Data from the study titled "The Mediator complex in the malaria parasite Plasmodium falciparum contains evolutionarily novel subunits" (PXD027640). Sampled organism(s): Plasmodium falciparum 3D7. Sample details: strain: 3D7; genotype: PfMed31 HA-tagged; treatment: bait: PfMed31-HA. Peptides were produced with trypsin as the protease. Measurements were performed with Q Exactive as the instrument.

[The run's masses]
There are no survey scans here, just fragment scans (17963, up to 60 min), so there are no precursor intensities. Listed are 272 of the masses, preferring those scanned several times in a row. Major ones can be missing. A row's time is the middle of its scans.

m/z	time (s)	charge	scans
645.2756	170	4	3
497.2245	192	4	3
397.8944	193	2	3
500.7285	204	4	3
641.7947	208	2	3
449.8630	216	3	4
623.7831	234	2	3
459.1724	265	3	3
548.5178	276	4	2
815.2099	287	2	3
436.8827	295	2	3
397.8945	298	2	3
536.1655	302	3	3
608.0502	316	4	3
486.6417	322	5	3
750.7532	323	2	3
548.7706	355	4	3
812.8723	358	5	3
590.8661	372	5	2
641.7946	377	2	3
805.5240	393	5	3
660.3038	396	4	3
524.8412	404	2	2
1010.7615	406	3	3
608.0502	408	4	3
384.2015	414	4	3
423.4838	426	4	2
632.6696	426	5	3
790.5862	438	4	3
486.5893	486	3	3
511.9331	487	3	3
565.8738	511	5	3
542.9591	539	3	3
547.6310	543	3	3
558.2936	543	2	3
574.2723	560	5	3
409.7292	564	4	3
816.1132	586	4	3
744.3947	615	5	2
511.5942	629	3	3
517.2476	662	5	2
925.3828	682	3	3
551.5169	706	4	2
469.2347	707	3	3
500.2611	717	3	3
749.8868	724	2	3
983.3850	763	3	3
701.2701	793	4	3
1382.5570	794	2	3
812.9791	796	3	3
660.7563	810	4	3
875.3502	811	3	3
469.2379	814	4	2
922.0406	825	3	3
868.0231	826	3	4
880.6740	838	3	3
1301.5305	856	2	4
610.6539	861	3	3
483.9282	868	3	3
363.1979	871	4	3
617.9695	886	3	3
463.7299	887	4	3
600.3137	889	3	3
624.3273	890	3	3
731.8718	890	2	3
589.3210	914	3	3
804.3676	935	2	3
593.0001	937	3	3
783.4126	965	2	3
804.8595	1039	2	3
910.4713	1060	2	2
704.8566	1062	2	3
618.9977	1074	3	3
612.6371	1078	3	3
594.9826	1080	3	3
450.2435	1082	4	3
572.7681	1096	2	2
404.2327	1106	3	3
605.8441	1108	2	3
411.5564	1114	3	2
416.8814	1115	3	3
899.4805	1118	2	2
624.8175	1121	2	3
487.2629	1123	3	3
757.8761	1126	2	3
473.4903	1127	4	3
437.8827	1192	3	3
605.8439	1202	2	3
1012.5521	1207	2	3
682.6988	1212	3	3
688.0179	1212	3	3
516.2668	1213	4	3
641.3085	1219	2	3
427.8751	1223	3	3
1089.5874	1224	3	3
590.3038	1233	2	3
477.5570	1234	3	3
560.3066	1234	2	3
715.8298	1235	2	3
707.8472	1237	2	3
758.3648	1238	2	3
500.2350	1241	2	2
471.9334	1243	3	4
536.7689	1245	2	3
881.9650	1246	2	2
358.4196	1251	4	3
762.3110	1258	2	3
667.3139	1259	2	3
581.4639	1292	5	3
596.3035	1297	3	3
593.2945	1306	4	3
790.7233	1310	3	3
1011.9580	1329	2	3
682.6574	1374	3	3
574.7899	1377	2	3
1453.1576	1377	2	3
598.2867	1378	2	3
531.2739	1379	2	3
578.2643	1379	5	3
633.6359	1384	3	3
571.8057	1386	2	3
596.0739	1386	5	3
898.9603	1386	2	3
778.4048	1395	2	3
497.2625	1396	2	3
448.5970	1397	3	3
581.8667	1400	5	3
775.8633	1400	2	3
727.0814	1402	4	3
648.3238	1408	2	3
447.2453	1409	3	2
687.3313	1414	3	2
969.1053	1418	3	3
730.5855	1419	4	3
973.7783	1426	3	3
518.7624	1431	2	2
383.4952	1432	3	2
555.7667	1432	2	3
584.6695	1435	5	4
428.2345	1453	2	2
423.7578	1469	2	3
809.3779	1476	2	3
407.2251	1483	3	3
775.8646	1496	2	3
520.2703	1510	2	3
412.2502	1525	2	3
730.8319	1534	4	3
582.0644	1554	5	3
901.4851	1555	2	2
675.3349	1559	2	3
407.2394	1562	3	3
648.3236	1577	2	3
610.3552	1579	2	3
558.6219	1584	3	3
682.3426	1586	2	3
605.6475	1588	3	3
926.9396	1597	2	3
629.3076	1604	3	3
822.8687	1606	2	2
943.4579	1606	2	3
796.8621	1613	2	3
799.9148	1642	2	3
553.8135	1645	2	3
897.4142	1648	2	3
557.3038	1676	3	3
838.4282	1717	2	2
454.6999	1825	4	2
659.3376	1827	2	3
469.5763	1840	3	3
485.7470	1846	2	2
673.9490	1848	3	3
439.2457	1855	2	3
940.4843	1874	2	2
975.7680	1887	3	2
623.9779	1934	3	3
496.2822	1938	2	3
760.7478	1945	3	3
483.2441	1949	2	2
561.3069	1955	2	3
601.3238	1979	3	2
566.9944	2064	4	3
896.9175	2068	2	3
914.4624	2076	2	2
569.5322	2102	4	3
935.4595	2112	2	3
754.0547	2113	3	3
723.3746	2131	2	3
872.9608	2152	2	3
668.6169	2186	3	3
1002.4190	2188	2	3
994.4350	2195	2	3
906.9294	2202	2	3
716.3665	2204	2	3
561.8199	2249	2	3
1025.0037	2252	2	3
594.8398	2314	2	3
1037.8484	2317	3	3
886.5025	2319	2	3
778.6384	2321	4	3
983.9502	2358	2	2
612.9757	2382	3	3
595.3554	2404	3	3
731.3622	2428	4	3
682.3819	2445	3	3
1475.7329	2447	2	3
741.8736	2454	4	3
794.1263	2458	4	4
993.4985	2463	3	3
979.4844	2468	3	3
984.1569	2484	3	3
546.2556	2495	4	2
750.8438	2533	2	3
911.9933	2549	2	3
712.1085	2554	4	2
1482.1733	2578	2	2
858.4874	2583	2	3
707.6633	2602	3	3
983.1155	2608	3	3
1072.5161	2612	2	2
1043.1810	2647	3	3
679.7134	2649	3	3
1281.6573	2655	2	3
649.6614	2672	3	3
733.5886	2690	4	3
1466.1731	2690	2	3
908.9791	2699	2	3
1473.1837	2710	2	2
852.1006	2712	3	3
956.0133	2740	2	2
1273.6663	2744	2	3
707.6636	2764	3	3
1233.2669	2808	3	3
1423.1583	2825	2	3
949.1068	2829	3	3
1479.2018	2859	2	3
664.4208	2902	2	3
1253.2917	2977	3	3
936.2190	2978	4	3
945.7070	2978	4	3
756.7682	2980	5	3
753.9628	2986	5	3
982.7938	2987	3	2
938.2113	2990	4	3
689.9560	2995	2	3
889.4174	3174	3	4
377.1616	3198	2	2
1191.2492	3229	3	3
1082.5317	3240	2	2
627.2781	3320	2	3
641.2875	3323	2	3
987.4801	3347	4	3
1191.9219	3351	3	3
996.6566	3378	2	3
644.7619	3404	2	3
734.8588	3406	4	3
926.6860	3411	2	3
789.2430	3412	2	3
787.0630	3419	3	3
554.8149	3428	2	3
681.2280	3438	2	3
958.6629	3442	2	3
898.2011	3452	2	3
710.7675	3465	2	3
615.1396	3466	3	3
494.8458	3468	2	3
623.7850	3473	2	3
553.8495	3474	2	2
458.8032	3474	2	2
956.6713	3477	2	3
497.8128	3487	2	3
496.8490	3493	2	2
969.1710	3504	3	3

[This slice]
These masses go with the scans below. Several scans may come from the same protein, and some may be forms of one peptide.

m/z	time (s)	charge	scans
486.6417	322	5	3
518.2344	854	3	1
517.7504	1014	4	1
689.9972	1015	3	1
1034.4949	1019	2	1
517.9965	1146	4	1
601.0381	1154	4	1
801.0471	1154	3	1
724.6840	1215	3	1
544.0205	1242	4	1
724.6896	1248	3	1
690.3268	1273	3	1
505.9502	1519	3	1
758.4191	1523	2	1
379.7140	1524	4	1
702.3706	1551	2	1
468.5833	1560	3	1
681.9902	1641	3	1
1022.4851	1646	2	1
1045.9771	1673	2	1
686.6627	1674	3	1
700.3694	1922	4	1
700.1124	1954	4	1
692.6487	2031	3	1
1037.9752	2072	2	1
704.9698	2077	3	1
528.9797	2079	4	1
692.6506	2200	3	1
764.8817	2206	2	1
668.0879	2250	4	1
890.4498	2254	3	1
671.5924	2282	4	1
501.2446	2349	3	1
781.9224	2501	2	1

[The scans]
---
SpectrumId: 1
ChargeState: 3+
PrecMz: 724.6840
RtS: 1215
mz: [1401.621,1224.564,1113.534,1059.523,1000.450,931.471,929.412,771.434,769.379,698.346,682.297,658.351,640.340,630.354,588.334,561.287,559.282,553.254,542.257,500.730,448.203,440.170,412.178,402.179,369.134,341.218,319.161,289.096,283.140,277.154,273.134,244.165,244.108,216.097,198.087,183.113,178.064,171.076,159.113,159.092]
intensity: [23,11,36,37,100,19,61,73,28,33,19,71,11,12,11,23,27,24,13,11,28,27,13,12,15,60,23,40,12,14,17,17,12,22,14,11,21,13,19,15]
Annotation: 198.09 [TN-H2O internal] | 216.10 [TN internal] | 289.10 [C(+57.02)Q internal] | 319.16 [y3] | 341.22 [QVI internal] | 369.13 [C(+57.02)AH internal] | 402.18 [IC(+57.02)Q internal] | 440.17 [AC(+57.02)AH internal] | 448.20 [y4] | 500.73 [y9 2+] | 542.26 [b5-NH3] | 559.28 [b5] | 561.29 [y5] | 630.35 [a6] | 640.34 [b6-H2O] | 658.35 [b6] | 698.35 [y6] | 769.38 [y7] | 771.43 [b7] | 929.41 [y8] | 931.47 [b8] | 1000.45 [y9] | 1059.52 [b9] | 1113.53 [y10] | 1224.56 [y11-NH3] | 1401.62 [y12]
Match: KTNSQVIC(+57.02)QIAC(+57.02)AHIEGDK
Estimated confidence: very likely
Other possibilities: none

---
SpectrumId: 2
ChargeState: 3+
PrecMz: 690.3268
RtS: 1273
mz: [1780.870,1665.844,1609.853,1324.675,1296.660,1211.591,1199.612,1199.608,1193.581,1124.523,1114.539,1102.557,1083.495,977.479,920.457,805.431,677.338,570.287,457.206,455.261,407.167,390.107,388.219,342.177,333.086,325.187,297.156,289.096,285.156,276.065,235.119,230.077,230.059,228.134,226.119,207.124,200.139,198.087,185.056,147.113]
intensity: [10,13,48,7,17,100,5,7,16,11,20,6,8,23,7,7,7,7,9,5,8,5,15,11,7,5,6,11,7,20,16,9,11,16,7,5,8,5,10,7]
Annotation: 147.11 [y1] | 200.14 [LN-CO internal] | 207.12 [PH-CO internal] | 228.13 [LN internal] | 230.08 [N(+0.98)N internal] | 235.12 [PH internal] | 276.07 [C(+57.02)D internal] | 285.16 [GLN internal] | 289.10 [b3] | 325.19 [NIP internal] | 333.09 [C(+57.02)DG internal] | 342.18 [GGLN internal] | 388.22 [y4] | 390.11 [C(+57.02)DGG internal] | 407.17 [PHGN(+0.98) internal] | 805.43 [y7] | 920.46 [y8] | 977.48 [y9] | 1114.54 [y10] | 1193.58 [y11-H2O] | 1211.59 [y11] | 1324.68 [y12] | 1665.84 [y16] | 1780.87 [y17]
Match: GAC(+57.02)DGGLNIPHGN(+0.98)NRFPGSK
Estimated confidence: very likely
Other possibilities: GAC(+57.02)DGGLNIPHGNN(+0.98)RFPGSK, long shot
These differ only in where the modification sits.

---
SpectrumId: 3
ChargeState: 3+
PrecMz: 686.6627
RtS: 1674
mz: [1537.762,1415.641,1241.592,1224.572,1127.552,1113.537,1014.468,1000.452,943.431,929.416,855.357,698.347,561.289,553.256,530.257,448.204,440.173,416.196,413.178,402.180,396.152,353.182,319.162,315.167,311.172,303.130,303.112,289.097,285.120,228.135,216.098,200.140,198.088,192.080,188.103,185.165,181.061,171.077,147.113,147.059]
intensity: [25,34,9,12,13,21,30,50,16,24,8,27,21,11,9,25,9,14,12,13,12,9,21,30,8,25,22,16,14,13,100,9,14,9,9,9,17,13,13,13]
Against scan 1, the neutral mass is about 114.06 Da lighter. The peaks in common include scan 1's y3, y4, y5, y6, y8, y9 and y10.
Annotation: 147.11 [y1] | 188.10 [a2] | 198.09 [b2-H2O] | 200.14 [QV-CO internal] | 216.10 [b2] | 228.14 [QV internal] | 285.12 [b3-H2O] | 303.11 [C(+71.04)Q internal] | 303.13 [b3] | 315.17 [SQV internal] | 319.16 [y3] | 413.18 [b4-H2O] | 416.20 [IC(+71.04)Q internal] | 440.17 [AC(+57.02)AH internal] | 448.20 [y4] | 530.26 [b5] | 561.29 [y5] | 698.35 [y6] | 929.42 [y8] | 1000.45 [y9] | 1113.54 [y10] | 1224.57 [y11-NH3] | 1241.59 [y11] | 1415.64 [y12]
Match: TNSQVIC(+71.04)QIAC(+57.02)AHIEGDK
Estimated confidence: very likely
Other possibilities: none

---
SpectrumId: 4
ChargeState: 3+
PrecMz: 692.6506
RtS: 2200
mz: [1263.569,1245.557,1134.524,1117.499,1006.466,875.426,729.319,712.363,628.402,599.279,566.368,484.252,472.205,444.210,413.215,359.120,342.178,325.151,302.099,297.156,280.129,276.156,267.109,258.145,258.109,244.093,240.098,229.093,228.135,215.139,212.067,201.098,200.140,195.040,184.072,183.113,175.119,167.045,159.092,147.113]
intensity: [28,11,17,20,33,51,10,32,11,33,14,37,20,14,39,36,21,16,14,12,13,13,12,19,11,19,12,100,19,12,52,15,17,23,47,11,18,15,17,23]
Annotation: 147.11 [y1] | 200.14 [NI-CO internal] | 201.10 [a2] | 212.07 [b2-NH3] | 228.14 [NI internal] | 229.09 [b2] | 240.10 [EQ-H2O internal] | 244.09 [GAD internal] | 258.11 [EQ internal] | 258.15 [y2-H2O] | 267.11 [HE internal] | 276.16 [y2] | 302.10 [ADD internal] | 325.15 [b3-NH3] | 342.18 [b3] | 359.12 [GADD internal] | 413.22 [y3] | 484.25 [y4] | 599.28 [y5] | 712.36 [y6] | 875.43 [y7] | 1006.47 [y8] | 1117.50 [y9-NH3] | 1134.52 [y9] | 1245.56 [y10-H2O] | 1263.57 [y10]
Match: NNIGADDIEQMYLN(+0.98)AHEK
Estimated confidence: near certain
Other possibilities: none

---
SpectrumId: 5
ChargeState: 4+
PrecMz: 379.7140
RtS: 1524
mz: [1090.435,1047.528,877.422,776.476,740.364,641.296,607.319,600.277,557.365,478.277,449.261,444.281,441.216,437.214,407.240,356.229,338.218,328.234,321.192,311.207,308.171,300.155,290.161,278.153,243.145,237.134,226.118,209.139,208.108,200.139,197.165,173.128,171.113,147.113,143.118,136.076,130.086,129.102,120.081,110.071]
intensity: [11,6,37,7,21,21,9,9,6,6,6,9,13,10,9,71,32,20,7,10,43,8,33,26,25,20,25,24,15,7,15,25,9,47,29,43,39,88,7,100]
Annotation: 110.07 [Imm-H] | 129.10 [y1-H2O] | 130.09 [y1-NH3] | 136.08 [Imm-Y] | 143.12 [LG-CO internal] | 147.11 [y1] | 171.11 [LG internal] | 209.14 [HV-CO internal] | 226.12 [b2-NH3] | 237.13 [HV internal] | 243.15 [b2] | 278.15 [y2] | 300.16 [VAE internal] | 308.17 [GIH internal] | 311.21 [b6-H2O 2+] | 328.23 [a3] | 338.22 [b3-H2O] | 356.23 [b3] | 407.24 [GIHV internal] | 437.21 [HVAE internal] | 441.22 [y3] | 641.30 [y5] | 740.36 [y6] | 776.48 [b7] | 877.42 [y7] | 1047.53 [y9]
Match: KNILGIHVAEYMK
Estimated confidence: near certain
Other possibilities: none

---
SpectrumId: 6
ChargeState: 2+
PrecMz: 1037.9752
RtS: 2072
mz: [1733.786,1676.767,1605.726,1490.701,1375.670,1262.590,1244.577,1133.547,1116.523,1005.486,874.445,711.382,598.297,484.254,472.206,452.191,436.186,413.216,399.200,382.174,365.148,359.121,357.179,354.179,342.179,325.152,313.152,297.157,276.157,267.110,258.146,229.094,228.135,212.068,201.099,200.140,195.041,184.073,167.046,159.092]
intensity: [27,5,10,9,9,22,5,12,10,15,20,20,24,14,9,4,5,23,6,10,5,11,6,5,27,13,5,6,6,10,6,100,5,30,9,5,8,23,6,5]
Against scan 4, the neutral mass is about 0.99 Da lighter. Shared peaks include scan 4's b2, b3, y2, y3 and y4. Shifted by that mass: that scan's y5 to 598.30, y6 to 711.38, y7 to 874.45, y8 to 1005.49, y9 to 1133.55.
Annotation: 200.14 [NI-CO internal] | 201.10 [a2] | 212.07 [b2-NH3] | 228.14 [NI internal] | 229.09 [b2] | 258.15 [y2-H2O] | 267.11 [HE internal] | 276.16 [y2] | 325.15 [b3-NH3] | 342.18 [b3] | 357.18 [IGAD internal] | 359.12 [GADD internal] | 382.17 [b4-NH3] | 399.20 [b4] | 413.22 [y3] | 452.19 [NAHE internal] | 484.25 [y4] | 598.30 [y5] | 711.38 [y6] | 874.45 [y7] | 1005.49 [y8] | 1116.52 [y9-NH3] | 1133.55 [y9] | 1244.58 [y10-H2O] | 1262.59 [y10] | 1375.67 [y11] | 1490.70 [y12] | 1605.73 [y13] | 1676.77 [y14] | 1733.79 [y15]
Match: NNIGADDIEQMYLNAHEK
Estimated confidence: near certain
Other possibilities: none

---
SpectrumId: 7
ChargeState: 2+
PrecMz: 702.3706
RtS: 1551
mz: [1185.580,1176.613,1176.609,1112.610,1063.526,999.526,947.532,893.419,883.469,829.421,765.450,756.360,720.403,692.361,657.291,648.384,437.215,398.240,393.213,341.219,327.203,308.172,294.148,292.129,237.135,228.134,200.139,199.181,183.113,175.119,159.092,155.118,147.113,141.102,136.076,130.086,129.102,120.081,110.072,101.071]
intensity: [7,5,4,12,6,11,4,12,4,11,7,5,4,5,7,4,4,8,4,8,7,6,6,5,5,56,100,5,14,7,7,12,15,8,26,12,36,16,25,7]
Annotation: 110.07 [Imm-H] | 129.10 [y1-H2O] | 130.09 [y1-NH3] | 136.08 [Imm-Y] | 147.11 [y1] | 200.14 [a2] | 228.13 [b2] | 237.14 [HV internal] | 294.15 [y2] | 308.17 [GIH internal] | 341.22 [b3] | 393.21 [y3-CH4SO] | 398.24 [b4] | 437.22 [HVAE internal] | 648.38 [b6] | 657.29 [y5] | 692.36 [y6-CH4SO] | 756.36 [y6] | 829.42 [y7-CH4SO] | 893.42 [y7] | 947.53 [b9] | 999.53 [y9-CH4SO] | 1063.53 [y9] | 1112.61 [y10-CH4SO] | 1176.61 [y10]
Match: NILGIHVAEYM(+15.99)K
Estimated confidence: near certain
Other possibilities: none

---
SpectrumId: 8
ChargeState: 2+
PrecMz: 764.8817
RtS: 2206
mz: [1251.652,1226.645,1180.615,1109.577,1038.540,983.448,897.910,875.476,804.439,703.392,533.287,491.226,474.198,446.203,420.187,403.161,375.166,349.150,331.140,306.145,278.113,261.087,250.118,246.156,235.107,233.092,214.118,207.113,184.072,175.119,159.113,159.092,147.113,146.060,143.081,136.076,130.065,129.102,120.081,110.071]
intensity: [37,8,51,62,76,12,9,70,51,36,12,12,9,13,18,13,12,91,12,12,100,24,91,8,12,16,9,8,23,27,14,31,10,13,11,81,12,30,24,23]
Annotation: 136.08 [Imm-Y] | 143.08 [AA internal] | 175.12 [y1] | 207.11 [YA-CO internal] | 214.12 [AAA internal] | 235.11 [YA internal] | 246.16 [y2] | 250.12 [a2] | 261.09 [b2-NH3] | 278.11 [b2] | 306.15 [YAA internal] | 331.14 [b3-H2O] | 349.15 [b3] | 403.16 [b4-NH3] | 420.19 [b4] | 474.20 [b5-NH3] | 491.23 [b5] | 533.29 [y4] | 703.39 [y6] | 804.44 [y7] | 875.48 [y8] | 1038.54 [y9] | 1180.62 [y11] | 1251.65 [y12]
Match: NYAAAYATGLLC(+71.04)AR
Estimated confidence: likely
Other possibilities: none

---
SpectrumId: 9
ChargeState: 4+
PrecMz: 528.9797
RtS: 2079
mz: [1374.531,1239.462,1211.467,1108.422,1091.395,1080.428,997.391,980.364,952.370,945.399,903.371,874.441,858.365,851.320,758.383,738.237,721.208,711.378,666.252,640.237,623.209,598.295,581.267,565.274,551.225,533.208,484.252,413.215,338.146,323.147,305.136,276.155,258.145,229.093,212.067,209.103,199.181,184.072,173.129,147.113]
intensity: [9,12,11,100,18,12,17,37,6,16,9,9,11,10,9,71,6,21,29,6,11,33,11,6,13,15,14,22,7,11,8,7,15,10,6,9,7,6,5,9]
Compared with scan 6, the neutral mass is about 37.95 Da heavier. Recurring here: scan 6's b2, y2, y3, y4, y5, y6 and y7.
Annotation: 147.11 [y1] | 209.10 [AH internal] | 212.07 [b2-NH3] | 229.09 [b2] | 258.15 [y2-H2O] | 276.16 [y2] | 323.15 [NAH internal] | 338.15 [AHE internal] | 413.22 [y3] | 484.25 [y4] | 581.27 [y5-NH3] | 598.30 [y5] | 623.21 [b6] | 711.38 [y6] | 721.21 [b7-NH3] | 738.24 [b7] | 851.32 [b8] | 874.44 [y7] | 952.37 [a9] | 980.36 [b9] | 1080.43 [a10] | 1091.40 [b10-NH3] | 1108.42 [b10] | 1211.47 [a11] | 1239.46 [b11]
Match: NNIGADDIEQMYLNAHEK with a calcium ion in place of two protons (+37.947 Da) (unlocalised)
Estimated confidence: very likely
Other possibilities: none

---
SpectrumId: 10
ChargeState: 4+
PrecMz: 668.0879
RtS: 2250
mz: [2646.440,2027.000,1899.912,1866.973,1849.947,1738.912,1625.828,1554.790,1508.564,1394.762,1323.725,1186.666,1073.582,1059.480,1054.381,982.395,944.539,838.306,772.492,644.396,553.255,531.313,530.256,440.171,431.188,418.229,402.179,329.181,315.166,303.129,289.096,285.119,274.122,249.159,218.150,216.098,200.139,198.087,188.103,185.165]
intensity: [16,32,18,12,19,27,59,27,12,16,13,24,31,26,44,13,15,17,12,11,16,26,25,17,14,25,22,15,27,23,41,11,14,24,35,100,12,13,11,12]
Relative to scan 3, the neutral mass is about 611.36 Da heavier. Shared peaks include that scan's b2, b3 and b5. Moved by the same mass: scan 3's y12 to 2027.00 (y18 here).
Annotation: 188.10 [a2] | 198.09 [b2-H2O] | 200.14 [y2-H2O] | 216.10 [b2] | 218.15 [y2] | 274.12 [IC(+57.02) internal] | 285.12 [b3-H2O] | 289.10 [C(+57.02)Q internal] | 303.13 [b3] | 315.17 [SQV internal] | 329.18 [y3-H2O] | 402.18 [IC(+57.02)Q internal] | 418.23 [y4] | 431.19 [b4] | 440.17 [AC(+57.02)AH internal] | 530.26 [b5] | 531.31 [y5] | 644.40 [y6] | 772.49 [y7] | 944.54 [y9] | 1073.58 [y10] | 1186.67 [y11] | 1323.73 [y12] | 1394.76 [y13] | 1554.79 [y14] | 1625.83 [y15] | 1738.91 [y16] | 1849.95 [y17-NH3] | 1866.97 [y17] | 2027.00 [y18]
Match: TNSQVIC(+57.02)QIAC(+57.02)AHIEGDKILAEAK
Estimated confidence: near certain
Other possibilities: none

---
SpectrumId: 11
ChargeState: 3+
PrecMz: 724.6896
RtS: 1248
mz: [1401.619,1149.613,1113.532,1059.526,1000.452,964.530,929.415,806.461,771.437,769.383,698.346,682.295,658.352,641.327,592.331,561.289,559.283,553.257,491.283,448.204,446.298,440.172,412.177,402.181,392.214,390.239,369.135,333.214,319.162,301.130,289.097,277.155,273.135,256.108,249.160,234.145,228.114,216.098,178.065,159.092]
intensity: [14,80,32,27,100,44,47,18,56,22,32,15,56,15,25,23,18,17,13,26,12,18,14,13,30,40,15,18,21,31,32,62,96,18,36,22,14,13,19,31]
The same precursor as scan 1. Recurring here: that scan's y4, y5, y6, y7, y8, y9, y10 and y12.
Annotation: 319.16 [y3] | 369.14 [C(+57.02)AH internal] | 402.18 [IC(+57.02)Q internal] | 440.17 [AC(+57.02)AH internal] | 448.20 [y4] | 559.28 [b5] | 561.29 [y5] | 641.33 [b6-NH3] | 658.35 [b6] | 698.35 [y6] | 769.38 [y7] | 771.44 [b7] | 929.42 [y8] | 1000.45 [y9] | 1059.53 [b9] | 1113.53 [y10] | 1401.62 [y12]
Match: KTNSQVIC(+57.02)QIAC(+57.02)AHIEGDK
Estimated confidence: near certain
Other possibilities: none

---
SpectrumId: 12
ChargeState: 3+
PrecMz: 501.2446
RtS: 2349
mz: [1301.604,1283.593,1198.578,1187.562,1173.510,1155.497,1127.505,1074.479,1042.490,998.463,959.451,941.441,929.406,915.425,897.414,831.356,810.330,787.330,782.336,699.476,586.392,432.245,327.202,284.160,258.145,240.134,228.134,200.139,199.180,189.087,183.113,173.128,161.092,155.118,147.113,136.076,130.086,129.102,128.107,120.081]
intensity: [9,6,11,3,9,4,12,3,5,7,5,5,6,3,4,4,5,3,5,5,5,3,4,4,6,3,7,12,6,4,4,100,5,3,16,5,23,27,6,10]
Annotation: 120.08 [Imm-F] | 129.10 [y1-H2O] | 130.09 [y1-NH3] | 147.11 [y1] | 173.13 [a2] | 183.11 [b2-H2O] | 200.14 [LN-CO internal] | 228.13 [LN internal] | 258.15 [y2-H2O] | 432.25 [y4] | 782.34 [a7] | 810.33 [b7] | 1074.48 [y9] | 1127.51 [b10] | 1187.56 [y10] | 1283.59 [y11-H2O] | 1301.60 [y11]
Match: SLNLDTQFLGVEK plus a calcium ion in place of two protons (+37.947 Da), site not determined
Estimated confidence: very likely
Other possibilities: none

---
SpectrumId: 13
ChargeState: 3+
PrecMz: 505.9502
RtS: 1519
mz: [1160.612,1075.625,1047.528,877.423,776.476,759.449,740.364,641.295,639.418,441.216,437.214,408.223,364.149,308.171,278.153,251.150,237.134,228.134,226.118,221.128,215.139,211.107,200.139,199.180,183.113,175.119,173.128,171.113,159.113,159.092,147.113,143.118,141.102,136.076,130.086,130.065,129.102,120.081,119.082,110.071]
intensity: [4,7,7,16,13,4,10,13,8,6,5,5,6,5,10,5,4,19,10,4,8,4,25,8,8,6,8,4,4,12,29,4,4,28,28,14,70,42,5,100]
The same neutral mass as scan 5, in a different charge state and at about the same time. The peaks in common include that scan's b7, y1, y2, y3, y5, y6, y7 and y9.
Annotation: 110.07 [Imm-H] | 129.10 [y1-H2O] | 130.09 [y1-NH3] | 136.08 [Imm-Y] | 143.12 [LG-CO internal] | 147.11 [y1] | 171.11 [LG internal] | 200.14 [NI-CO internal] | 226.12 [b2-NH3] | 228.13 [NI internal] | 237.13 [HV internal] | 251.15 [IH internal] | 278.15 [y2] | 308.17 [GIH internal] | 364.15 [AEY internal] | 437.21 [HVAE internal] | 441.22 [y3] | 639.42 [b6] | 641.30 [y5] | 740.36 [y6] | 759.45 [b7-NH3] | 776.48 [b7] | 877.42 [y7] | 1047.53 [y9] | 1075.63 [b10] | 1160.61 [y10]
Match: KNILGIHVAEYMK
Estimated confidence: near certain
Other possibilities: none

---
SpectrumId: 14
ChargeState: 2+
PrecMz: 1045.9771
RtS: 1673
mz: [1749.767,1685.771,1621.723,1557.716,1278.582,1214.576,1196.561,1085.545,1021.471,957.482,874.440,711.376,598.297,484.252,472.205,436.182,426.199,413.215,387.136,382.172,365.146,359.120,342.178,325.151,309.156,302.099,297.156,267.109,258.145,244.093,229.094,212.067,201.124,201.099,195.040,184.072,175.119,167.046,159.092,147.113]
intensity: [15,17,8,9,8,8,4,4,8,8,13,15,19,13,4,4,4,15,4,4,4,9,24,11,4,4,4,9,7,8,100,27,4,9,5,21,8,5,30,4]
Compared with scan 6, the neutral mass is about 16.00 Da heavier. The peaks in common include that scan's b2, b3, y3, y4, y5, y6 and y7. Moved by the same mass: that scan's y8 to 1021.47, y10 to 1278.58, y13 to 1621.72, y15 to 1749.77.
Annotation: 147.11 [y1] | 201.10 [a2] | 212.07 [b2-NH3] | 229.09 [b2] | 244.09 [GAD internal] | 258.15 [y2-H2O] | 267.11 [HE internal] | 302.10 [ADD internal] | 325.15 [b3-NH3] | 342.18 [b3] | 359.12 [GADD internal] | 382.17 [b4-NH3] | 413.22 [y3] | 484.25 [y4] | 598.30 [y5] | 711.38 [y6] | 874.44 [y7] | 957.48 [y8-CH4SO] | 1021.47 [y8] | 1085.55 [y9-CH4SO] | 1214.58 [y10-CH4SO] | 1278.58 [y10] | 1557.72 [y13-CH4SO] | 1621.72 [y13] | 1685.77 [y15-CH4SO] | 1749.77 [y15]
Match: NNIGADDIEQM(+15.99)YLNAHEK
Estimated confidence: near certain
Other possibilities: none

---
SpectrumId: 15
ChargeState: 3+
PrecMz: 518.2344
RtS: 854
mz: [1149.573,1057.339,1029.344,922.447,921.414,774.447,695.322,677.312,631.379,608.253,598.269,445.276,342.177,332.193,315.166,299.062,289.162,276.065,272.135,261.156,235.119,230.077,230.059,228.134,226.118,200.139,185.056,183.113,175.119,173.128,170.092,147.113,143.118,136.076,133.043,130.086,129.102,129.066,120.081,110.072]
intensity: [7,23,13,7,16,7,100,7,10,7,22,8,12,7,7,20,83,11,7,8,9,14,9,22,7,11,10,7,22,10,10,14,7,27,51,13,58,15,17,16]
Against scan 2, the neutral mass is about 516.28 Da lighter. Shifted by that mass: scan 2's y7 to 289.16 (y2 here), y10 to 598.27 (y5 here), y11 to 695.32 (y6 here), y16 to 1149.57 (y11 here).
Annotation: 110.07 [Imm-H] | 129.07 [b2] | 133.04 [Imm-C(cam)] | 175.12 [y1] | 228.13 [GGL internal] | 230.08 [DGG internal] | 272.14 [y2-NH3] | 289.16 [y2] | 342.18 [GGLN internal] | 598.27 [y5] | 695.32 [y6] | 922.45 [y8] | 1149.57 [y11]
Match: GAC(+57.02)DGGLNIPHGN(+0.98)NR
Estimated confidence: near certain
Other possibilities: none

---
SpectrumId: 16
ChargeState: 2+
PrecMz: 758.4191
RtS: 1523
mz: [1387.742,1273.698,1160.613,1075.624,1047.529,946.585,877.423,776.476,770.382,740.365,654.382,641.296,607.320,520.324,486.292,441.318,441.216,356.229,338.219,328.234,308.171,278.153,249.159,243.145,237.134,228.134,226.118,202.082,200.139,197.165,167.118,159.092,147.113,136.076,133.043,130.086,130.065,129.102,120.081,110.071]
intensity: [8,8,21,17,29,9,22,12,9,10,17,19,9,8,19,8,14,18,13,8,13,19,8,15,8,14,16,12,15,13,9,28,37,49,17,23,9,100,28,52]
The same neutral mass as scan 5, in a different charge state and at about the same time. Recurring here: that scan's b7, y1, y2, y3, y5, y6, y7 and y9.
Annotation: 110.07 [Imm-H] | 129.10 [y1-H2O] | 130.09 [y1-NH3] | 136.08 [Imm-Y] | 147.11 [y1] | 200.14 [NI-CO internal] | 226.12 [b2-NH3] | 228.13 [NI internal] | 237.13 [HV internal] | 243.15 [b2] | 278.15 [y2] | 308.17 [GIH internal] | 328.23 [a3] | 338.22 [b3-H2O] | 356.23 [b3] | 441.22 [y3] | 641.30 [y5] | 740.37 [y6] | 776.48 [b7] | 877.42 [y7] | 946.59 [b9] | 1047.53 [y9] | 1075.62 [b10] | 1160.61 [y10] | 1273.70 [y11] | 1387.74 [y12]
Match: KNILGIHVAEYMK
Estimated confidence: near certain
Other possibilities: none

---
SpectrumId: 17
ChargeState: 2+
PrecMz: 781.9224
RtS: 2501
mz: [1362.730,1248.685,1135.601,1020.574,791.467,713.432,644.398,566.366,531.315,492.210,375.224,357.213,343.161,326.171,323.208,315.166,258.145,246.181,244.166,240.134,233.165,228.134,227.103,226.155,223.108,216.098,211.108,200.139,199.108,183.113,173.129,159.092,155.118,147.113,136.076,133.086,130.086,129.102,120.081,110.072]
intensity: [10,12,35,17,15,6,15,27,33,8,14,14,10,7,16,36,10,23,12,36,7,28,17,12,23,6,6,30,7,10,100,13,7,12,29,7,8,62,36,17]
Against scan 12, the neutral mass is about 61.12 Da heavier. Moved by the same mass: scan 12's y9 to 1135.60 (y10 here), y10 to 1248.69 (y11 here), y11 to 1362.73 (y12 here).
Annotation: 120.08 [Imm-F] | 173.13 [a2] | 183.11 [b2-H2O] | 200.14 [LN-CO internal] | 228.13 [LN internal] | 240.13 [EK-H2O internal] | 246.18 [y2] | 258.15 [EK internal] | 315.17 [b3] | 343.16 [NLD internal] | 357.21 [y3-H2O] | 375.22 [y3] | 492.21 [DTQF internal] | 531.32 [y5] | 644.40 [y6] | 791.47 [y7] | 1020.57 [y9] | 1135.60 [y10] | 1248.69 [y11] | 1362.73 [y12]
Match: SLNLDTQFLGVEKV
Estimated confidence: near certain
Other possibilities: none

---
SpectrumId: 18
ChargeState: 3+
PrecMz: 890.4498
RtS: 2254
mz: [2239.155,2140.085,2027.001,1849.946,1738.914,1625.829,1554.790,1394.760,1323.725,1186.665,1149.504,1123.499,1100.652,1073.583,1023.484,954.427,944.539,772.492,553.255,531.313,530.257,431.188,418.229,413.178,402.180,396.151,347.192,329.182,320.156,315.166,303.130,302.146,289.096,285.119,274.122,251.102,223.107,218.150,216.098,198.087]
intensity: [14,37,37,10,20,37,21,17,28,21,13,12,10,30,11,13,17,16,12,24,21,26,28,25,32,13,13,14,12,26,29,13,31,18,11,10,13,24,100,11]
The same neutral mass as scan 10, at another charge and at about the same time. Shared peaks include scan 10's y10, y11, y12, y13, y14, y15, y16 and y18.
Annotation: 198.09 [b2-H2O] | 216.10 [b2] | 218.15 [y2] | 274.12 [IC(+57.02) internal] | 285.12 [b3-H2O] | 289.10 [C(+57.02)Q internal] | 303.13 [b3] | 315.17 [SQV internal] | 329.18 [y3-H2O] | 347.19 [y3] | 402.18 [IC(+57.02)Q internal] | 413.18 [b4-H2O] | 418.23 [y4] | 431.19 [b4] | 530.26 [b5] | 531.31 [y5] | 772.49 [y7] | 944.54 [y9] | 1073.58 [y10] | 1186.67 [y11] | 1323.73 [y12] | 1394.76 [y13] | 1554.79 [y14] | 1625.83 [y15] | 1738.91 [y16] | 1849.95 [y17-NH3] | 2027.00 [y18] | 2140.09 [y19] | 2239.16 [y20]
Match: TNSQVIC(+57.02)QIAC(+57.02)AHIEGDKILAEAK
Estimated confidence: near certain
Other possibilities: none

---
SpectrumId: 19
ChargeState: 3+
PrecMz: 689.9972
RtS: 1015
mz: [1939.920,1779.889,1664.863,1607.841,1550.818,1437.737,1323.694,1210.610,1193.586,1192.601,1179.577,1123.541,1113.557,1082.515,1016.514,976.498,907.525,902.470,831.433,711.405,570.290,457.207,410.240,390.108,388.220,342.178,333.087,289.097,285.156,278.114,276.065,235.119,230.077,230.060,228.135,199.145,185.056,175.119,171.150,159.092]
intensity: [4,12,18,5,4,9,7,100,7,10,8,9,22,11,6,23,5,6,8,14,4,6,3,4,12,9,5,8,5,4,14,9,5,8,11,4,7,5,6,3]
Relative to scan 2, the neutral mass is about 0.99 Da lighter. Shared peaks include that scan's b3 and y4. Moved by the same mass: that scan's y9 to 976.50, y10 to 1113.56, y11 to 1210.61, y12 to 1323.69, y16 to 1664.86.
Annotation: 228.14 [LN internal] | 230.08 [DGG internal] | 235.12 [PH internal] | 276.07 [C(+57.02)D internal] | 285.16 [GLN internal] | 289.10 [b3] | 333.09 [C(+57.02)DG internal] | 342.18 [GGLN internal] | 388.22 [y4] | 390.11 [C(+57.02)DGG internal] | 976.50 [y9] | 1113.56 [y10] | 1192.60 [y11-H2O] | 1193.59 [y11-NH3] | 1210.61 [y11] | 1323.69 [y12] | 1437.74 [y13] | 1550.82 [y14] | 1607.84 [y15] | 1664.86 [y16] | 1779.89 [y17] | 1939.92 [y18]
Match: GAC(+57.02)DGGLNIPHGNNRFPGSK
Estimated confidence: near certain
Other possibilities: none

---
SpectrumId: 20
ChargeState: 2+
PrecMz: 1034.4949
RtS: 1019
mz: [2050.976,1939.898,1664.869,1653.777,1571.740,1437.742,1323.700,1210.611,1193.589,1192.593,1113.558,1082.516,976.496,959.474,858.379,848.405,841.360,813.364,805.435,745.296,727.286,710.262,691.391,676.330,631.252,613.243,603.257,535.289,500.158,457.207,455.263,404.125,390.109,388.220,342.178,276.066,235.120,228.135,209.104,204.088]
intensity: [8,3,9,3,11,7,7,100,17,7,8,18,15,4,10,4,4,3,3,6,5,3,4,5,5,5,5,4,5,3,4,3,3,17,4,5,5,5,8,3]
Same neutral mass as scan 19, in a different charge state and at about the same time. The peaks in common include scan 19's y4, y9, y10, y11, y12, y13 and y16.
Annotation: 228.14 [LN internal] | 235.12 [PH internal] | 276.07 [C(+57.02)D internal] | 342.18 [GGLN internal] | 388.22 [y4] | 390.11 [C(+57.02)DGG internal] | 404.13 [b4] | 500.16 [b6-H2O] | 535.29 [y5] | 603.26 [a7] | 613.24 [b7-H2O] | 631.25 [b7] | 676.33 [PHGNNR internal] | 691.39 [y6] | 727.29 [b8-H2O] | 745.30 [b8] | 805.44 [y7] | 841.36 [b9-NH3] | 858.38 [b9] | 959.47 [y9-NH3] | 976.50 [y9] | 1113.56 [y10] | 1192.59 [y11-H2O] | 1193.59 [y11-NH3] | 1210.61 [y11] | 1323.70 [y12] | 1437.74 [y13] | 1664.87 [y16]
Match: GAC(+57.02)DGGLNIPHGNNRFPGSK
Estimated confidence: near certain
Other possibilities: none

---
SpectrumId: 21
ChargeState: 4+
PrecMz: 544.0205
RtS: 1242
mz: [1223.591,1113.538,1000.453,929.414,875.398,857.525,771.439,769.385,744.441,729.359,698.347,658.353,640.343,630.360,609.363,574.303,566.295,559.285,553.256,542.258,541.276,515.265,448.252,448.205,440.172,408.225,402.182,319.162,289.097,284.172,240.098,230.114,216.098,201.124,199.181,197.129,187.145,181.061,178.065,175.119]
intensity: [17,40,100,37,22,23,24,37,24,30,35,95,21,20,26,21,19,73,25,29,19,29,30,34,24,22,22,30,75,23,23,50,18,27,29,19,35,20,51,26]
Annotation: 216.10 [TN internal] | 289.10 [C(+57.02)Q internal] | 319.16 [y3] | 402.18 [IC(+57.02)Q internal] | 440.17 [AC(+57.02)AH internal] | 448.21 [y4] | 515.27 [IC(+57.02)QI internal] | 541.28 [b5-H2O] | 542.26 [b5-NH3] | 559.29 [b5] | 630.36 [a6] | 640.34 [b6-H2O] | 658.35 [b6] | 698.35 [y6] | 769.39 [y7] | 771.44 [b7] | 929.41 [y8] | 1000.45 [y9] | 1113.54 [y10] | 1223.59 [y11-H2O]
Match: KTNSQVIC(+57.02)QIAC(+57.02)AHIEGDK at M+1
Estimated confidence: near certain
Other possibilities: none

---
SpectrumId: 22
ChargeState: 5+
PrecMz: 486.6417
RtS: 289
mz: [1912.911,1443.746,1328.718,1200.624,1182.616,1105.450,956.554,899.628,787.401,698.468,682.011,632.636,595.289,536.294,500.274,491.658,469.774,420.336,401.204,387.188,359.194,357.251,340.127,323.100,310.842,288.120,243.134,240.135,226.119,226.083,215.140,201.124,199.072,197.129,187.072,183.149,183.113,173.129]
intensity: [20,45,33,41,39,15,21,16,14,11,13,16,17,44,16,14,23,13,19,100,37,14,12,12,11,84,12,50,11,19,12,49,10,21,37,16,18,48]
Annotation: 173.13 [a2] | 183.11 [b2-H2O] | 187.07 [GE internal] | 201.12 [b2] | 215.14 [EI-CO internal] | 240.14 [b3-H2O] | 243.13 [EI internal] | 288.12 [TGE internal] | 357.25 [y3] | 359.19 [a4] | 387.19 [b4] | 401.20 [TGEI internal] | 469.77 [y8-H2O 2+] | 500.27 [b5] | 536.29 [y9 2+] | 698.47 [y6] | 956.55 [y8] | 1182.62 [y10-H2O] | 1200.62 [y10] | 1328.72 [y11] | 1443.75 [y12]
Match: VTGEIENNEDKEDEEGRKPIK
Estimated confidence: near certain
Other possibilities: none

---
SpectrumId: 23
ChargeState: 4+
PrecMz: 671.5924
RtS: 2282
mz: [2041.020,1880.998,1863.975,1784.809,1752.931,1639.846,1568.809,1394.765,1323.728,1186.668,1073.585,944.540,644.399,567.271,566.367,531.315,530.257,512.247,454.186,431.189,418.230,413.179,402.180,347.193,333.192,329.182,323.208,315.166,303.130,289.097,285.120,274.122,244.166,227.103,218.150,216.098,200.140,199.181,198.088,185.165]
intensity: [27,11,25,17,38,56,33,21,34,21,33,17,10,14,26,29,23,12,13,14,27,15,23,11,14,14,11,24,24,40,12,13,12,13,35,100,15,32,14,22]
Against scan 18, the neutral mass is about 14.01 Da heavier. The peaks in common include scan 18's y3, y4, y5, y9, y10, y11, y12 and y13. Shifted by that mass: that scan's y14 to 1568.81, y15 to 1639.85, y16 to 1752.93, y18 to 2041.02.
Annotation: 198.09 [b2-H2O] | 200.14 [y2-H2O] | 216.10 [b2] | 218.15 [y2] | 274.12 [IC(+57.02) internal] | 285.12 [b3-H2O] | 289.10 [C(+57.02)Q internal] | 303.13 [b3] | 315.17 [SQV internal] | 329.18 [y3-H2O] | 347.19 [y3] | 402.18 [IC(+57.02)Q internal] | 413.18 [b4-H2O] | 418.23 [y4] | 431.19 [b4] | 454.19 [AC(+71.04)AH internal] | 512.25 [b5-H2O] | 530.26 [b5] | 531.32 [y5] | 644.40 [y6] | 944.54 [y9] | 1073.59 [y10] | 1186.67 [y11] | 1323.73 [y12] | 1394.77 [y13] | 1568.81 [y14] | 1639.85 [y15] | 1752.93 [y16] | 1863.98 [y17-NH3] | 1881.00 [y17] | 2041.02 [y18]
Match: TNSQVIC(+57.02)QIAC(+71.04)AHIEGDKILAEAK
Estimated confidence: very likely
Other possibilities: none

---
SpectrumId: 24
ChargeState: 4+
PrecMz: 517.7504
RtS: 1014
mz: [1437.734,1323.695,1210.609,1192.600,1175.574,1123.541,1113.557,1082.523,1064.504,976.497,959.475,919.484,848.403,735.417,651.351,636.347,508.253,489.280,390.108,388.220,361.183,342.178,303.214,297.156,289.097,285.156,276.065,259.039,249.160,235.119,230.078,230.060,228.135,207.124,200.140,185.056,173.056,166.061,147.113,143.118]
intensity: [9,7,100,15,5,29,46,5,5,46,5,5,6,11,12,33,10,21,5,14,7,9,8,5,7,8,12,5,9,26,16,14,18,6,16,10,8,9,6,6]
The same neutral mass as scan 19, at another charge and at about the same time. The peaks in common include that scan's b3, y4, y9, y10, y11, y12 and y13.
Annotation: 147.11 [y1] | 173.06 [DG internal] | 200.14 [LN-CO internal] | 207.12 [PH-CO internal] | 228.14 [LN internal] | 230.08 [DGG internal] | 235.12 [PH internal] | 276.07 [C(+57.02)D internal] | 285.16 [GLN internal] | 289.10 [b3] | 342.18 [GGLN internal] | 388.22 [y4] | 390.11 [C(+57.02)DGG internal] | 919.48 [y8] | 959.48 [y9-NH3] | 976.50 [y9] | 1113.56 [y10] | 1192.60 [y11-H2O] | 1210.61 [y11] | 1323.70 [y12] | 1437.73 [y13]
Match: GAC(+57.02)DGGLNIPHGNNRFPGSK
Estimated confidence: very likely
Other possibilities: none

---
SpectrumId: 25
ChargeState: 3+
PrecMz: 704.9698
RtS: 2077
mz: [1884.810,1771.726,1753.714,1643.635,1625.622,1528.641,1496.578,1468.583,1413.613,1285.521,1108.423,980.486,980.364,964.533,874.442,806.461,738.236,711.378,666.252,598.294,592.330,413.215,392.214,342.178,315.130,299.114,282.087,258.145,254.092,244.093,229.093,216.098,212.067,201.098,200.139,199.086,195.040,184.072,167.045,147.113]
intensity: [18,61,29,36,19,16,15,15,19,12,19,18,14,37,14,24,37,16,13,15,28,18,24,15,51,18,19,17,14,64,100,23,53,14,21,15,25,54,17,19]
The same neutral mass as scan 9, at another charge and at about the same time. A modification may sit on another residue here, which would move the fragments between the two sites. The peaks in common include scan 9's b7, b9, b10, y1, y3, y5, y6 and y7.
Annotation: 147.11 [y1] | 201.10 [a2] | 212.07 [b2-NH3] | 229.09 [b2] | 244.09 [GAD internal] | 258.15 [y2-H2O] | 342.18 [b3] | 413.22 [y3] | 598.29 [y5] | 711.38 [y6] | 738.24 [b7] | 874.44 [y7] | 980.36 [b9] | 1108.42 [b10] | 1528.64 [y12] | 1753.71 [y15-H2O] | 1771.73 [y15] | 1884.81 [y16]
Match: NNIGADDIEQMYLNAHEK plus a calcium ion in place of two protons (+37.947 Da), site not determined
Estimated confidence: very likely
Other possibilities: none

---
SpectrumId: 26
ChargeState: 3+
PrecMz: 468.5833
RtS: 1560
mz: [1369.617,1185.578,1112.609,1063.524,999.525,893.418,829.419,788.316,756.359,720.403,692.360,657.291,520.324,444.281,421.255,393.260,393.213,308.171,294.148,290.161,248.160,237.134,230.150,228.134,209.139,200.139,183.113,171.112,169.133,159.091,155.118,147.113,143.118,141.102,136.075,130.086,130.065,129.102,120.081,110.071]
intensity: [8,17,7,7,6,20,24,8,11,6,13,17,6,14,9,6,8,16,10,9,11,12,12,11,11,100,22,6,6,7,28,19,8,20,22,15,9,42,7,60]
The same neutral mass as scan 7, in a different charge state and at about the same time. The peaks in common include scan 7's b2, y1, y2, y5, y6, y7 and y9.
Annotation: 110.07 [Imm-H] | 129.10 [y1-H2O] | 130.09 [y1-NH3] | 136.08 [Imm-Y] | 143.12 [LG-CO internal] | 147.11 [y1] | 171.11 [LG internal] | 200.14 [a2] | 209.14 [HV-CO internal] | 228.13 [b2] | 230.15 [y2-CH4SO] | 237.13 [HV internal] | 294.15 [y2] | 308.17 [GIH internal] | 393.21 [y3-CH4SO] | 421.26 [LGIH internal] | 657.29 [y5] | 692.36 [y6-CH4SO] | 756.36 [y6] | 829.42 [y7-CH4SO] | 893.42 [y7] | 999.53 [y9-CH4SO] | 1063.52 [y9] | 1112.61 [y10-CH4SO]
Match: NILGIHVAEYM(+15.99)K
Estimated confidence: near certain
Other possibilities: none

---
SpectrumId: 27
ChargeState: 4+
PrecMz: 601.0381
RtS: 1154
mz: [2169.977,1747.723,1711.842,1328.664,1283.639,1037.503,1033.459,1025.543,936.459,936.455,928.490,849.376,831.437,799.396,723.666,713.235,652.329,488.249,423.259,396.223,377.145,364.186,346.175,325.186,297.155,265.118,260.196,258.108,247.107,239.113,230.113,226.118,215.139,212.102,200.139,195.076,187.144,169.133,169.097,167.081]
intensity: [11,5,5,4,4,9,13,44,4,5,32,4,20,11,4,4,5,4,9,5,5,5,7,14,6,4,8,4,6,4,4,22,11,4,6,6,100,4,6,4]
Annotation: 187.14 [a2] | 215.14 [b2] | 230.11 [QE-CO internal] | 239.11 [TH internal] | 258.11 [QE internal] | 260.20 [y2] | 325.19 [b3-H2O] | 377.15 [FND internal] | 423.26 [y3] | 652.33 [y5] | 799.40 [y6] | 936.46 [y7] | 1037.50 [y8] | 1328.66 [y10] | 2169.98 [y17-NH3]
Match: TLQEEDNDKYKTHFNDYLK
Estimated confidence: very likely
Other possibilities: none
Further peaks fit a co-eluting peptide: APQVYTIPPPKEQMAK, charge 3, m/z 599.99; its peaks: 169.10 [b2] | 297.16 [b3] | 396.22 [b4] | 831.44 [y7] | 928.49 [y8] | 1025.54 [y9]

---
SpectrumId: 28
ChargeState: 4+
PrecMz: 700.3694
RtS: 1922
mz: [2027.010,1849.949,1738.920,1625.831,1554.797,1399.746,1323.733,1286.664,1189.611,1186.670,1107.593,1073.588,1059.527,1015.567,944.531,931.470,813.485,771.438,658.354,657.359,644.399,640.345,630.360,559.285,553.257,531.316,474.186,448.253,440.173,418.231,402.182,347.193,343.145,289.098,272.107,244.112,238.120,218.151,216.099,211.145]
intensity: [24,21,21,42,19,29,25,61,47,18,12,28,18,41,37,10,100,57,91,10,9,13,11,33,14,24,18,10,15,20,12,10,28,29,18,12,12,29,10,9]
Annotation: 216.10 [TN internal] | 218.15 [y2] | 289.10 [C(+57.02)Q internal] | 347.19 [y3] | 402.18 [IC(+57.02)Q internal] | 418.23 [y4] | 440.17 [AC(+57.02)AH internal] | 531.32 [y5] | 559.29 [b5] | 630.36 [a6] | 640.35 [b6-H2O] | 644.40 [y6] | 658.35 [b6] | 771.44 [b7] | 931.47 [b8] | 1059.53 [b9] | 1073.59 [y10] | 1186.67 [y11] | 1323.73 [y12] | 1554.80 [y14] | 1625.83 [y15] | 1738.92 [y16] | 1849.95 [y17-NH3] | 2027.01 [y18]
Match: KTNSQVIC(+57.02)QIAC(+57.02)AHIEGDKILAEAK at M+1
Estimated confidence: very likely
Other possibilities: none

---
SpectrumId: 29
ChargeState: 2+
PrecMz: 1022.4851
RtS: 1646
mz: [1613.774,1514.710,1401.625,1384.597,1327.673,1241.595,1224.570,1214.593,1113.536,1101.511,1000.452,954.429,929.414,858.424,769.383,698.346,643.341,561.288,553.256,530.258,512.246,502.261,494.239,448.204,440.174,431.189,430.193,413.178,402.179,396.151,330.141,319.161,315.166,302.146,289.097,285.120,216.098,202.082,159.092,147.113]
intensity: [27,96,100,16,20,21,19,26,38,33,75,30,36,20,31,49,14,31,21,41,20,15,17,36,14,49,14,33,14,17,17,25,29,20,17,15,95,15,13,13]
Relative to scan 3, this peptide measures about 14.01 Da lighter. Shared peaks include scan 3's y3, y4, y5, y6, y8, y9, y10 and y11. Shifted by that mass: that scan's y12 to 1401.63.
Annotation: 147.11 [y1] | 202.08 [NS internal] | 216.10 [b2] | 285.12 [b3-H2O] | 289.10 [C(+57.02)Q internal] | 315.17 [SQV internal] | 319.16 [y3] | 330.14 [NSQ internal] | 402.18 [IC(+57.02)Q internal] | 413.18 [b4-H2O] | 430.19 [y4-H2O] | 431.19 [b4] | 440.17 [AC(+57.02)AH internal] | 448.20 [y4] | 502.26 [a5] | 512.25 [b5-H2O] | 530.26 [b5] | 561.29 [y5] | 643.34 [b6] | 698.35 [y6] | 769.38 [y7] | 929.41 [y8] | 1000.45 [y9] | 1113.54 [y10] | 1224.57 [y11-NH3] | 1241.60 [y11] | 1384.60 [y12-NH3] | 1401.63 [y12] | 1514.71 [y13] | 1613.77 [y14]
Match: TNSQVIC(+57.02)QIAC(+57.02)AHIEGDK
Estimated confidence: near certain
Other possibilities: none

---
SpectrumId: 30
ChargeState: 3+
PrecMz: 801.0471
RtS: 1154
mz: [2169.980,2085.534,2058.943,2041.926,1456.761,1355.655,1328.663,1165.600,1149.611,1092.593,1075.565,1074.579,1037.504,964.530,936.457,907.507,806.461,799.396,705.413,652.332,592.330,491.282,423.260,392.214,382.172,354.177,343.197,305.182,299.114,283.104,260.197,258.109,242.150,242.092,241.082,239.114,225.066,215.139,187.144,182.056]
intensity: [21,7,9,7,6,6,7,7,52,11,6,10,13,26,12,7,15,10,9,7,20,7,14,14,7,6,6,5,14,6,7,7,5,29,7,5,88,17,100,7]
The same neutral mass as scan 27, in a different charge state and at about the same time. Recurring here: that scan's b2, y2, y3, y5, y6, y7, y8 and y10.
Annotation: 187.14 [a2] | 215.14 [b2] | 260.20 [y2] | 343.20 [b3] | 423.26 [y3] | 652.33 [y5] | 799.40 [y6] | 936.46 [y7] | 1037.50 [y8] | 1165.60 [y9] | 1328.66 [y10] | 1456.76 [y11] | 2041.93 [y16-NH3] | 2058.94 [y16] | 2169.98 [y17-NH3]
Match: TLQEEDNDKYKTHFNDYLK
Estimated confidence: near certain
Other possibilities: none

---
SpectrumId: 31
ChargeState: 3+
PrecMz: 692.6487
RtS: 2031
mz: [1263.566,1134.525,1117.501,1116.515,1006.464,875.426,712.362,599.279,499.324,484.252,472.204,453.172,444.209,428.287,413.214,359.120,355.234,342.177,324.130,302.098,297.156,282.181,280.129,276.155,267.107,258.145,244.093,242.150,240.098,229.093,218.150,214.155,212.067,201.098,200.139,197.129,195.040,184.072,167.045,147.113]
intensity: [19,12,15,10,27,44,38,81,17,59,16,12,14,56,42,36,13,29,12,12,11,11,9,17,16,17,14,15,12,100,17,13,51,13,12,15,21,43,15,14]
Same precursor as scan 4, but 3 min earlier. The peaks in common include scan 4's y3, y4, y5, y6, y7, y8, y9 and y10.
Annotation: 147.11 [y1] | 201.10 [a2] | 212.07 [b2-NH3] | 229.09 [b2] | 242.15 [IGA internal] | 244.09 [GAD internal] | 258.15 [y2-H2O] | 267.11 [HE internal] | 276.16 [y2] | 302.10 [ADD internal] | 324.13 [N(+0.98)AH internal] | 342.18 [b3] | 359.12 [GADD internal] | 413.21 [y3] | 453.17 [N(+0.98)AHE internal] | 484.25 [y4] | 599.28 [y5] | 712.36 [y6] | 875.43 [y7] | 1006.46 [y8] | 1116.52 [y9-H2O] | 1117.50 [y9-NH3] | 1134.53 [y9] | 1263.57 [y10]
Match: NNIGADDIEQMYLN(+0.98)AHEK
Estimated confidence: near certain
Other possibilities: none

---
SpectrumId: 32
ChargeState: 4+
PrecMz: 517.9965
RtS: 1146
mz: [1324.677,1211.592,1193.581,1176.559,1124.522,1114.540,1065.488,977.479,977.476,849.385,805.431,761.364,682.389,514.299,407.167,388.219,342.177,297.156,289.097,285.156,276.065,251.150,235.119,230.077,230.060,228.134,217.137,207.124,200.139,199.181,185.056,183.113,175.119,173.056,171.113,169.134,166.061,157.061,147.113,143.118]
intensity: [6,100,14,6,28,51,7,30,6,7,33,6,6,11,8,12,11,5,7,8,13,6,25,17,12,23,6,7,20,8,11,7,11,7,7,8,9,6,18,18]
The same neutral mass as scan 2, in a different charge state, but 2 min earlier. Shared peaks include that scan's b3, y1, y4, y7, y9, y10, y11 and y12.
Annotation: 143.12 [GL-CO internal] | 147.11 [y1] | 171.11 [GL internal] | 173.06 [DG internal] | 200.14 [LN-CO internal] | 207.12 [PH-CO internal] | 228.13 [LN internal] | 230.08 [N(+0.98)N internal] | 235.12 [PH internal] | 276.07 [C(+57.02)D internal] | 285.16 [GLN internal] | 289.10 [b3] | 342.18 [GGLN internal] | 388.22 [y4] | 407.17 [PHGN(+0.98) internal] | 805.43 [y7] | 977.48 [y9] | 1114.54 [y10] | 1193.58 [y11-H2O] | 1211.59 [y11] | 1324.68 [y12]
Match: GAC(+57.02)DGGLNIPHGN(+0.98)NRFPGSK
Estimated confidence: very likely
Other possibilities: GAC(+57.02)DGGLNIPHGNN(+0.98)RFPGSK, long shot
These differ only in where the modification sits.

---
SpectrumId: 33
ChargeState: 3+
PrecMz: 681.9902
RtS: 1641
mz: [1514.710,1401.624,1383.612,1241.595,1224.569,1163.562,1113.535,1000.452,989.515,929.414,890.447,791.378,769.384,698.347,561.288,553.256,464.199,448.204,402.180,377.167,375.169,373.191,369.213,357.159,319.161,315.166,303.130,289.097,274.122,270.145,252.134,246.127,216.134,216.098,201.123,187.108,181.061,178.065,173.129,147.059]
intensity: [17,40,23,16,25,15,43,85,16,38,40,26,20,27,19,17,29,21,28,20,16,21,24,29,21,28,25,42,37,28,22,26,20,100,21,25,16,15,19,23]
The same neutral mass as scan 29, at another charge and at about the same time. Shared peaks include that scan's y6, y7, y8, y9, y10, y11, y12 and y13.
Annotation: 216.10 [b2] | 246.13 [IC(+57.02)-CO internal] | 274.12 [IC(+57.02) internal] | 289.10 [C(+57.02)Q internal] | 303.13 [b3] | 315.17 [SQV internal] | 319.16 [y3] | 373.19 [VIC(+57.02) internal] | 402.18 [IC(+57.02)Q internal] | 448.20 [y4] | 561.29 [y5] | 698.35 [y6] | 769.38 [y7] | 929.41 [y8] | 1000.45 [y9] | 1113.54 [y10] | 1224.57 [y11-NH3] | 1241.60 [y11] | 1383.61 [y12-H2O] | 1401.62 [y12] | 1514.71 [y13]
Match: TNSQVIC(+57.02)QIAC(+57.02)AHIEGDK
Estimated confidence: near certain
Other possibilities: none

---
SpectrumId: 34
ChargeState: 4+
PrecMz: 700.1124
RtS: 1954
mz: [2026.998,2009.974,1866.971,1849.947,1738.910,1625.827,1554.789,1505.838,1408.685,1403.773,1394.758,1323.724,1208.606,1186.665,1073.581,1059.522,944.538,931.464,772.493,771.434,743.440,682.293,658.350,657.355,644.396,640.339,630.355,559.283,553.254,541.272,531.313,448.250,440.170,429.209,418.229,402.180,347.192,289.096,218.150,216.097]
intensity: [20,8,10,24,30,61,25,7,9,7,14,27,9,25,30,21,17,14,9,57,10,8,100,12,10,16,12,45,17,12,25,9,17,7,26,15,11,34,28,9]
Against scan 18, this peptide measures about 128.09 Da heavier. Recurring here: that scan's y10, y11, y12, y13, y14, y15, y16 and y18. Shifted by that mass: that scan's b4 to 559.28 (b5 here), b5 to 658.35 (b6 here).
Annotation: 216.10 [TN internal] | 218.15 [y2] | 289.10 [C(+57.02)Q internal] | 347.19 [y3] | 402.18 [IC(+57.02)Q internal] | 418.23 [y4] | 429.21 [NSQV internal] | 440.17 [AC(+57.02)AH internal] | 531.31 [y5] | 541.27 [b5-H2O] | 559.28 [b5] | 630.36 [a6] | 640.34 [b6-H2O] | 644.40 [y6] | 658.35 [b6] | 743.44 [a7] | 771.43 [b7] | 772.49 [y7] | 931.46 [b8] | 944.54 [y9] | 1059.52 [b9] | 1073.58 [y10] | 1186.67 [y11] | 1323.72 [y12] | 1394.76 [y13] | 1554.79 [y14] | 1625.83 [y15] | 1738.91 [y16] | 1849.95 [y17-NH3] | 1866.97 [y17] | 2009.97 [y18-NH3] | 2027.00 [y18]
Match: KTNSQVIC(+57.02)QIAC(+57.02)AHIEGDKILAEAK
Estimated confidence: near certain
Other possibilities: none

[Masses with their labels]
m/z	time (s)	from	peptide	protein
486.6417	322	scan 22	VTGEIENNEDKEDEEGRKPIK	60S ribosomal protein L5, putative (Q8ILL3)
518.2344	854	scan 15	GAC(+57.02)DGGLNIPHGN(+0.98)NR	60S ribosomal protein L5, putative (Q8ILL3)
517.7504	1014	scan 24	GAC(+57.02)DGGLNIPHGNNRFPGSK	60S ribosomal protein L5, putative (Q8ILL3)
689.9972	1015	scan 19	GAC(+57.02)DGGLNIPHGNNRFPGSK	60S ribosomal protein L5, putative (Q8ILL3)
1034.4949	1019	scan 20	GAC(+57.02)DGGLNIPHGNNRFPGSK	60S ribosomal protein L5, putative (Q8ILL3)
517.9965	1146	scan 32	GAC(+57.02)DGGLNIPHGN(+0.98)NRFPGSK (site uncertain)	60S ribosomal protein L5, putative (Q8ILL3)
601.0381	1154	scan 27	TLQEEDNDKYKTHFNDYLK	60S ribosomal protein L5, putative (Q8ILL3)
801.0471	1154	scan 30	TLQEEDNDKYKTHFNDYLK	60S ribosomal protein L5, putative (Q8ILL3)
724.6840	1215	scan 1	KTNSQVIC(+57.02)QIAC(+57.02)AHIEGDK	60S ribosomal protein L5, putative (Q8ILL3)
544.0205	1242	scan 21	KTNSQVIC(+57.02)QIAC(+57.02)AHIEGDK at M+1	60S ribosomal protein L5, putative (Q8ILL3)
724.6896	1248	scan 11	KTNSQVIC(+57.02)QIAC(+57.02)AHIEGDK	60S ribosomal protein L5, putative (Q8ILL3)
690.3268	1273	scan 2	GAC(+57.02)DGGLNIPHGN(+0.98)NRFPGSK (site uncertain)	60S ribosomal protein L5, putative (Q8ILL3)
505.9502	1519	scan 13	KNILGIHVAEYMK	60S ribosomal protein L5, putative (Q8ILL3)
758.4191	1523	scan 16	KNILGIHVAEYMK	60S ribosomal protein L5, putative (Q8ILL3)
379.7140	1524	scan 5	KNILGIHVAEYMK	60S ribosomal protein L5, putative (Q8ILL3)
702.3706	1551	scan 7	NILGIHVAEYM(+15.99)K	60S ribosomal protein L5, putative (Q8ILL3)
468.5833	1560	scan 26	NILGIHVAEYM(+15.99)K	60S ribosomal protein L5, putative (Q8ILL3)
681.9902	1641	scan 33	TNSQVIC(+57.02)QIAC(+57.02)AHIEGDK	60S ribosomal protein L5, putative (Q8ILL3)
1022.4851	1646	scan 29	TNSQVIC(+57.02)QIAC(+57.02)AHIEGDK	60S ribosomal protein L5, putative (Q8ILL3)
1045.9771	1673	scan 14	NNIGADDIEQM(+15.99)YLNAHEK	60S ribosomal protein L5, putative (Q8ILL3)
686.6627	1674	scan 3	TNSQVIC(+71.04)QIAC(+57.02)AHIEGDK	60S ribosomal protein L5, putative (Q8ILL3)
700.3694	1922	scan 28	KTNSQVIC(+57.02)QIAC(+57.02)AHIEGDKILAEAK at M+1	60S ribosomal protein L5, putative (Q8ILL3)
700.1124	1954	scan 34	KTNSQVIC(+57.02)QIAC(+57.02)AHIEGDKILAEAK	60S ribosomal protein L5, putative (Q8ILL3)
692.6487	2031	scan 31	NNIGADDIEQMYLN(+0.98)AHEK	60S ribosomal protein L5, putative (Q8ILL3)
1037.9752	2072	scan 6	NNIGADDIEQMYLNAHEK	60S ribosomal protein L5, putative (Q8ILL3)
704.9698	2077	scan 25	NNIGADDIEQMYLNAHEK with a calcium ion in place of two protons (+37.947 Da); the site is not settled	60S ribosomal protein L5, putative (Q8ILL3)
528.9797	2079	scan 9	NNIGADDIEQMYLNAHEK with a calcium ion in place of two protons (+37.947 Da) (unlocalised)	60S ribosomal protein L5, putative (Q8ILL3)
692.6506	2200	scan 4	NNIGADDIEQMYLN(+0.98)AHEK	60S ribosomal protein L5, putative (Q8ILL3)
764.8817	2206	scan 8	NYAAAYATGLLC(+71.04)AR (uncertain)	60S ribosomal protein L5, putative (Q8ILL3), if the peptide is right
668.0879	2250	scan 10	TNSQVIC(+57.02)QIAC(+57.02)AHIEGDKILAEAK	60S ribosomal protein L5, putative (Q8ILL3)
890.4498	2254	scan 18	TNSQVIC(+57.02)QIAC(+57.02)AHIEGDKILAEAK	60S ribosomal protein L5, putative (Q8ILL3)
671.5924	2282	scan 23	TNSQVIC(+57.02)QIAC(+71.04)AHIEGDKILAEAK	60S ribosomal protein L5, putative (Q8ILL3)
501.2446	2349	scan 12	SLNLDTQFLGVEK + a calcium ion in place of two protons (+37.947 Da) (site open)	60S ribosomal protein L5, putative (Q8ILL3)
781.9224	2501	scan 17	SLNLDTQFLGVEKV	60S ribosomal protein L5, putative (Q8ILL3)

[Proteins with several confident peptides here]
- Scans 1, 2, 3, 4, 5, 6, 7, 9, 10, 11, 12, 13, 14, 15, 16, 17, 18, 19, 20, 21, 22, 23, 24, 25, 26, 27, 28, 29, 30, 31, 32, 33 and 34: 13 peptides of 60S ribosomal protein L5, putative (PF3D7_1424100, Q8ILL3). These scans cover residues 55-79, 112-145, 167-186 and 196-245 of its 294 residues. Scan 8 may belong here too.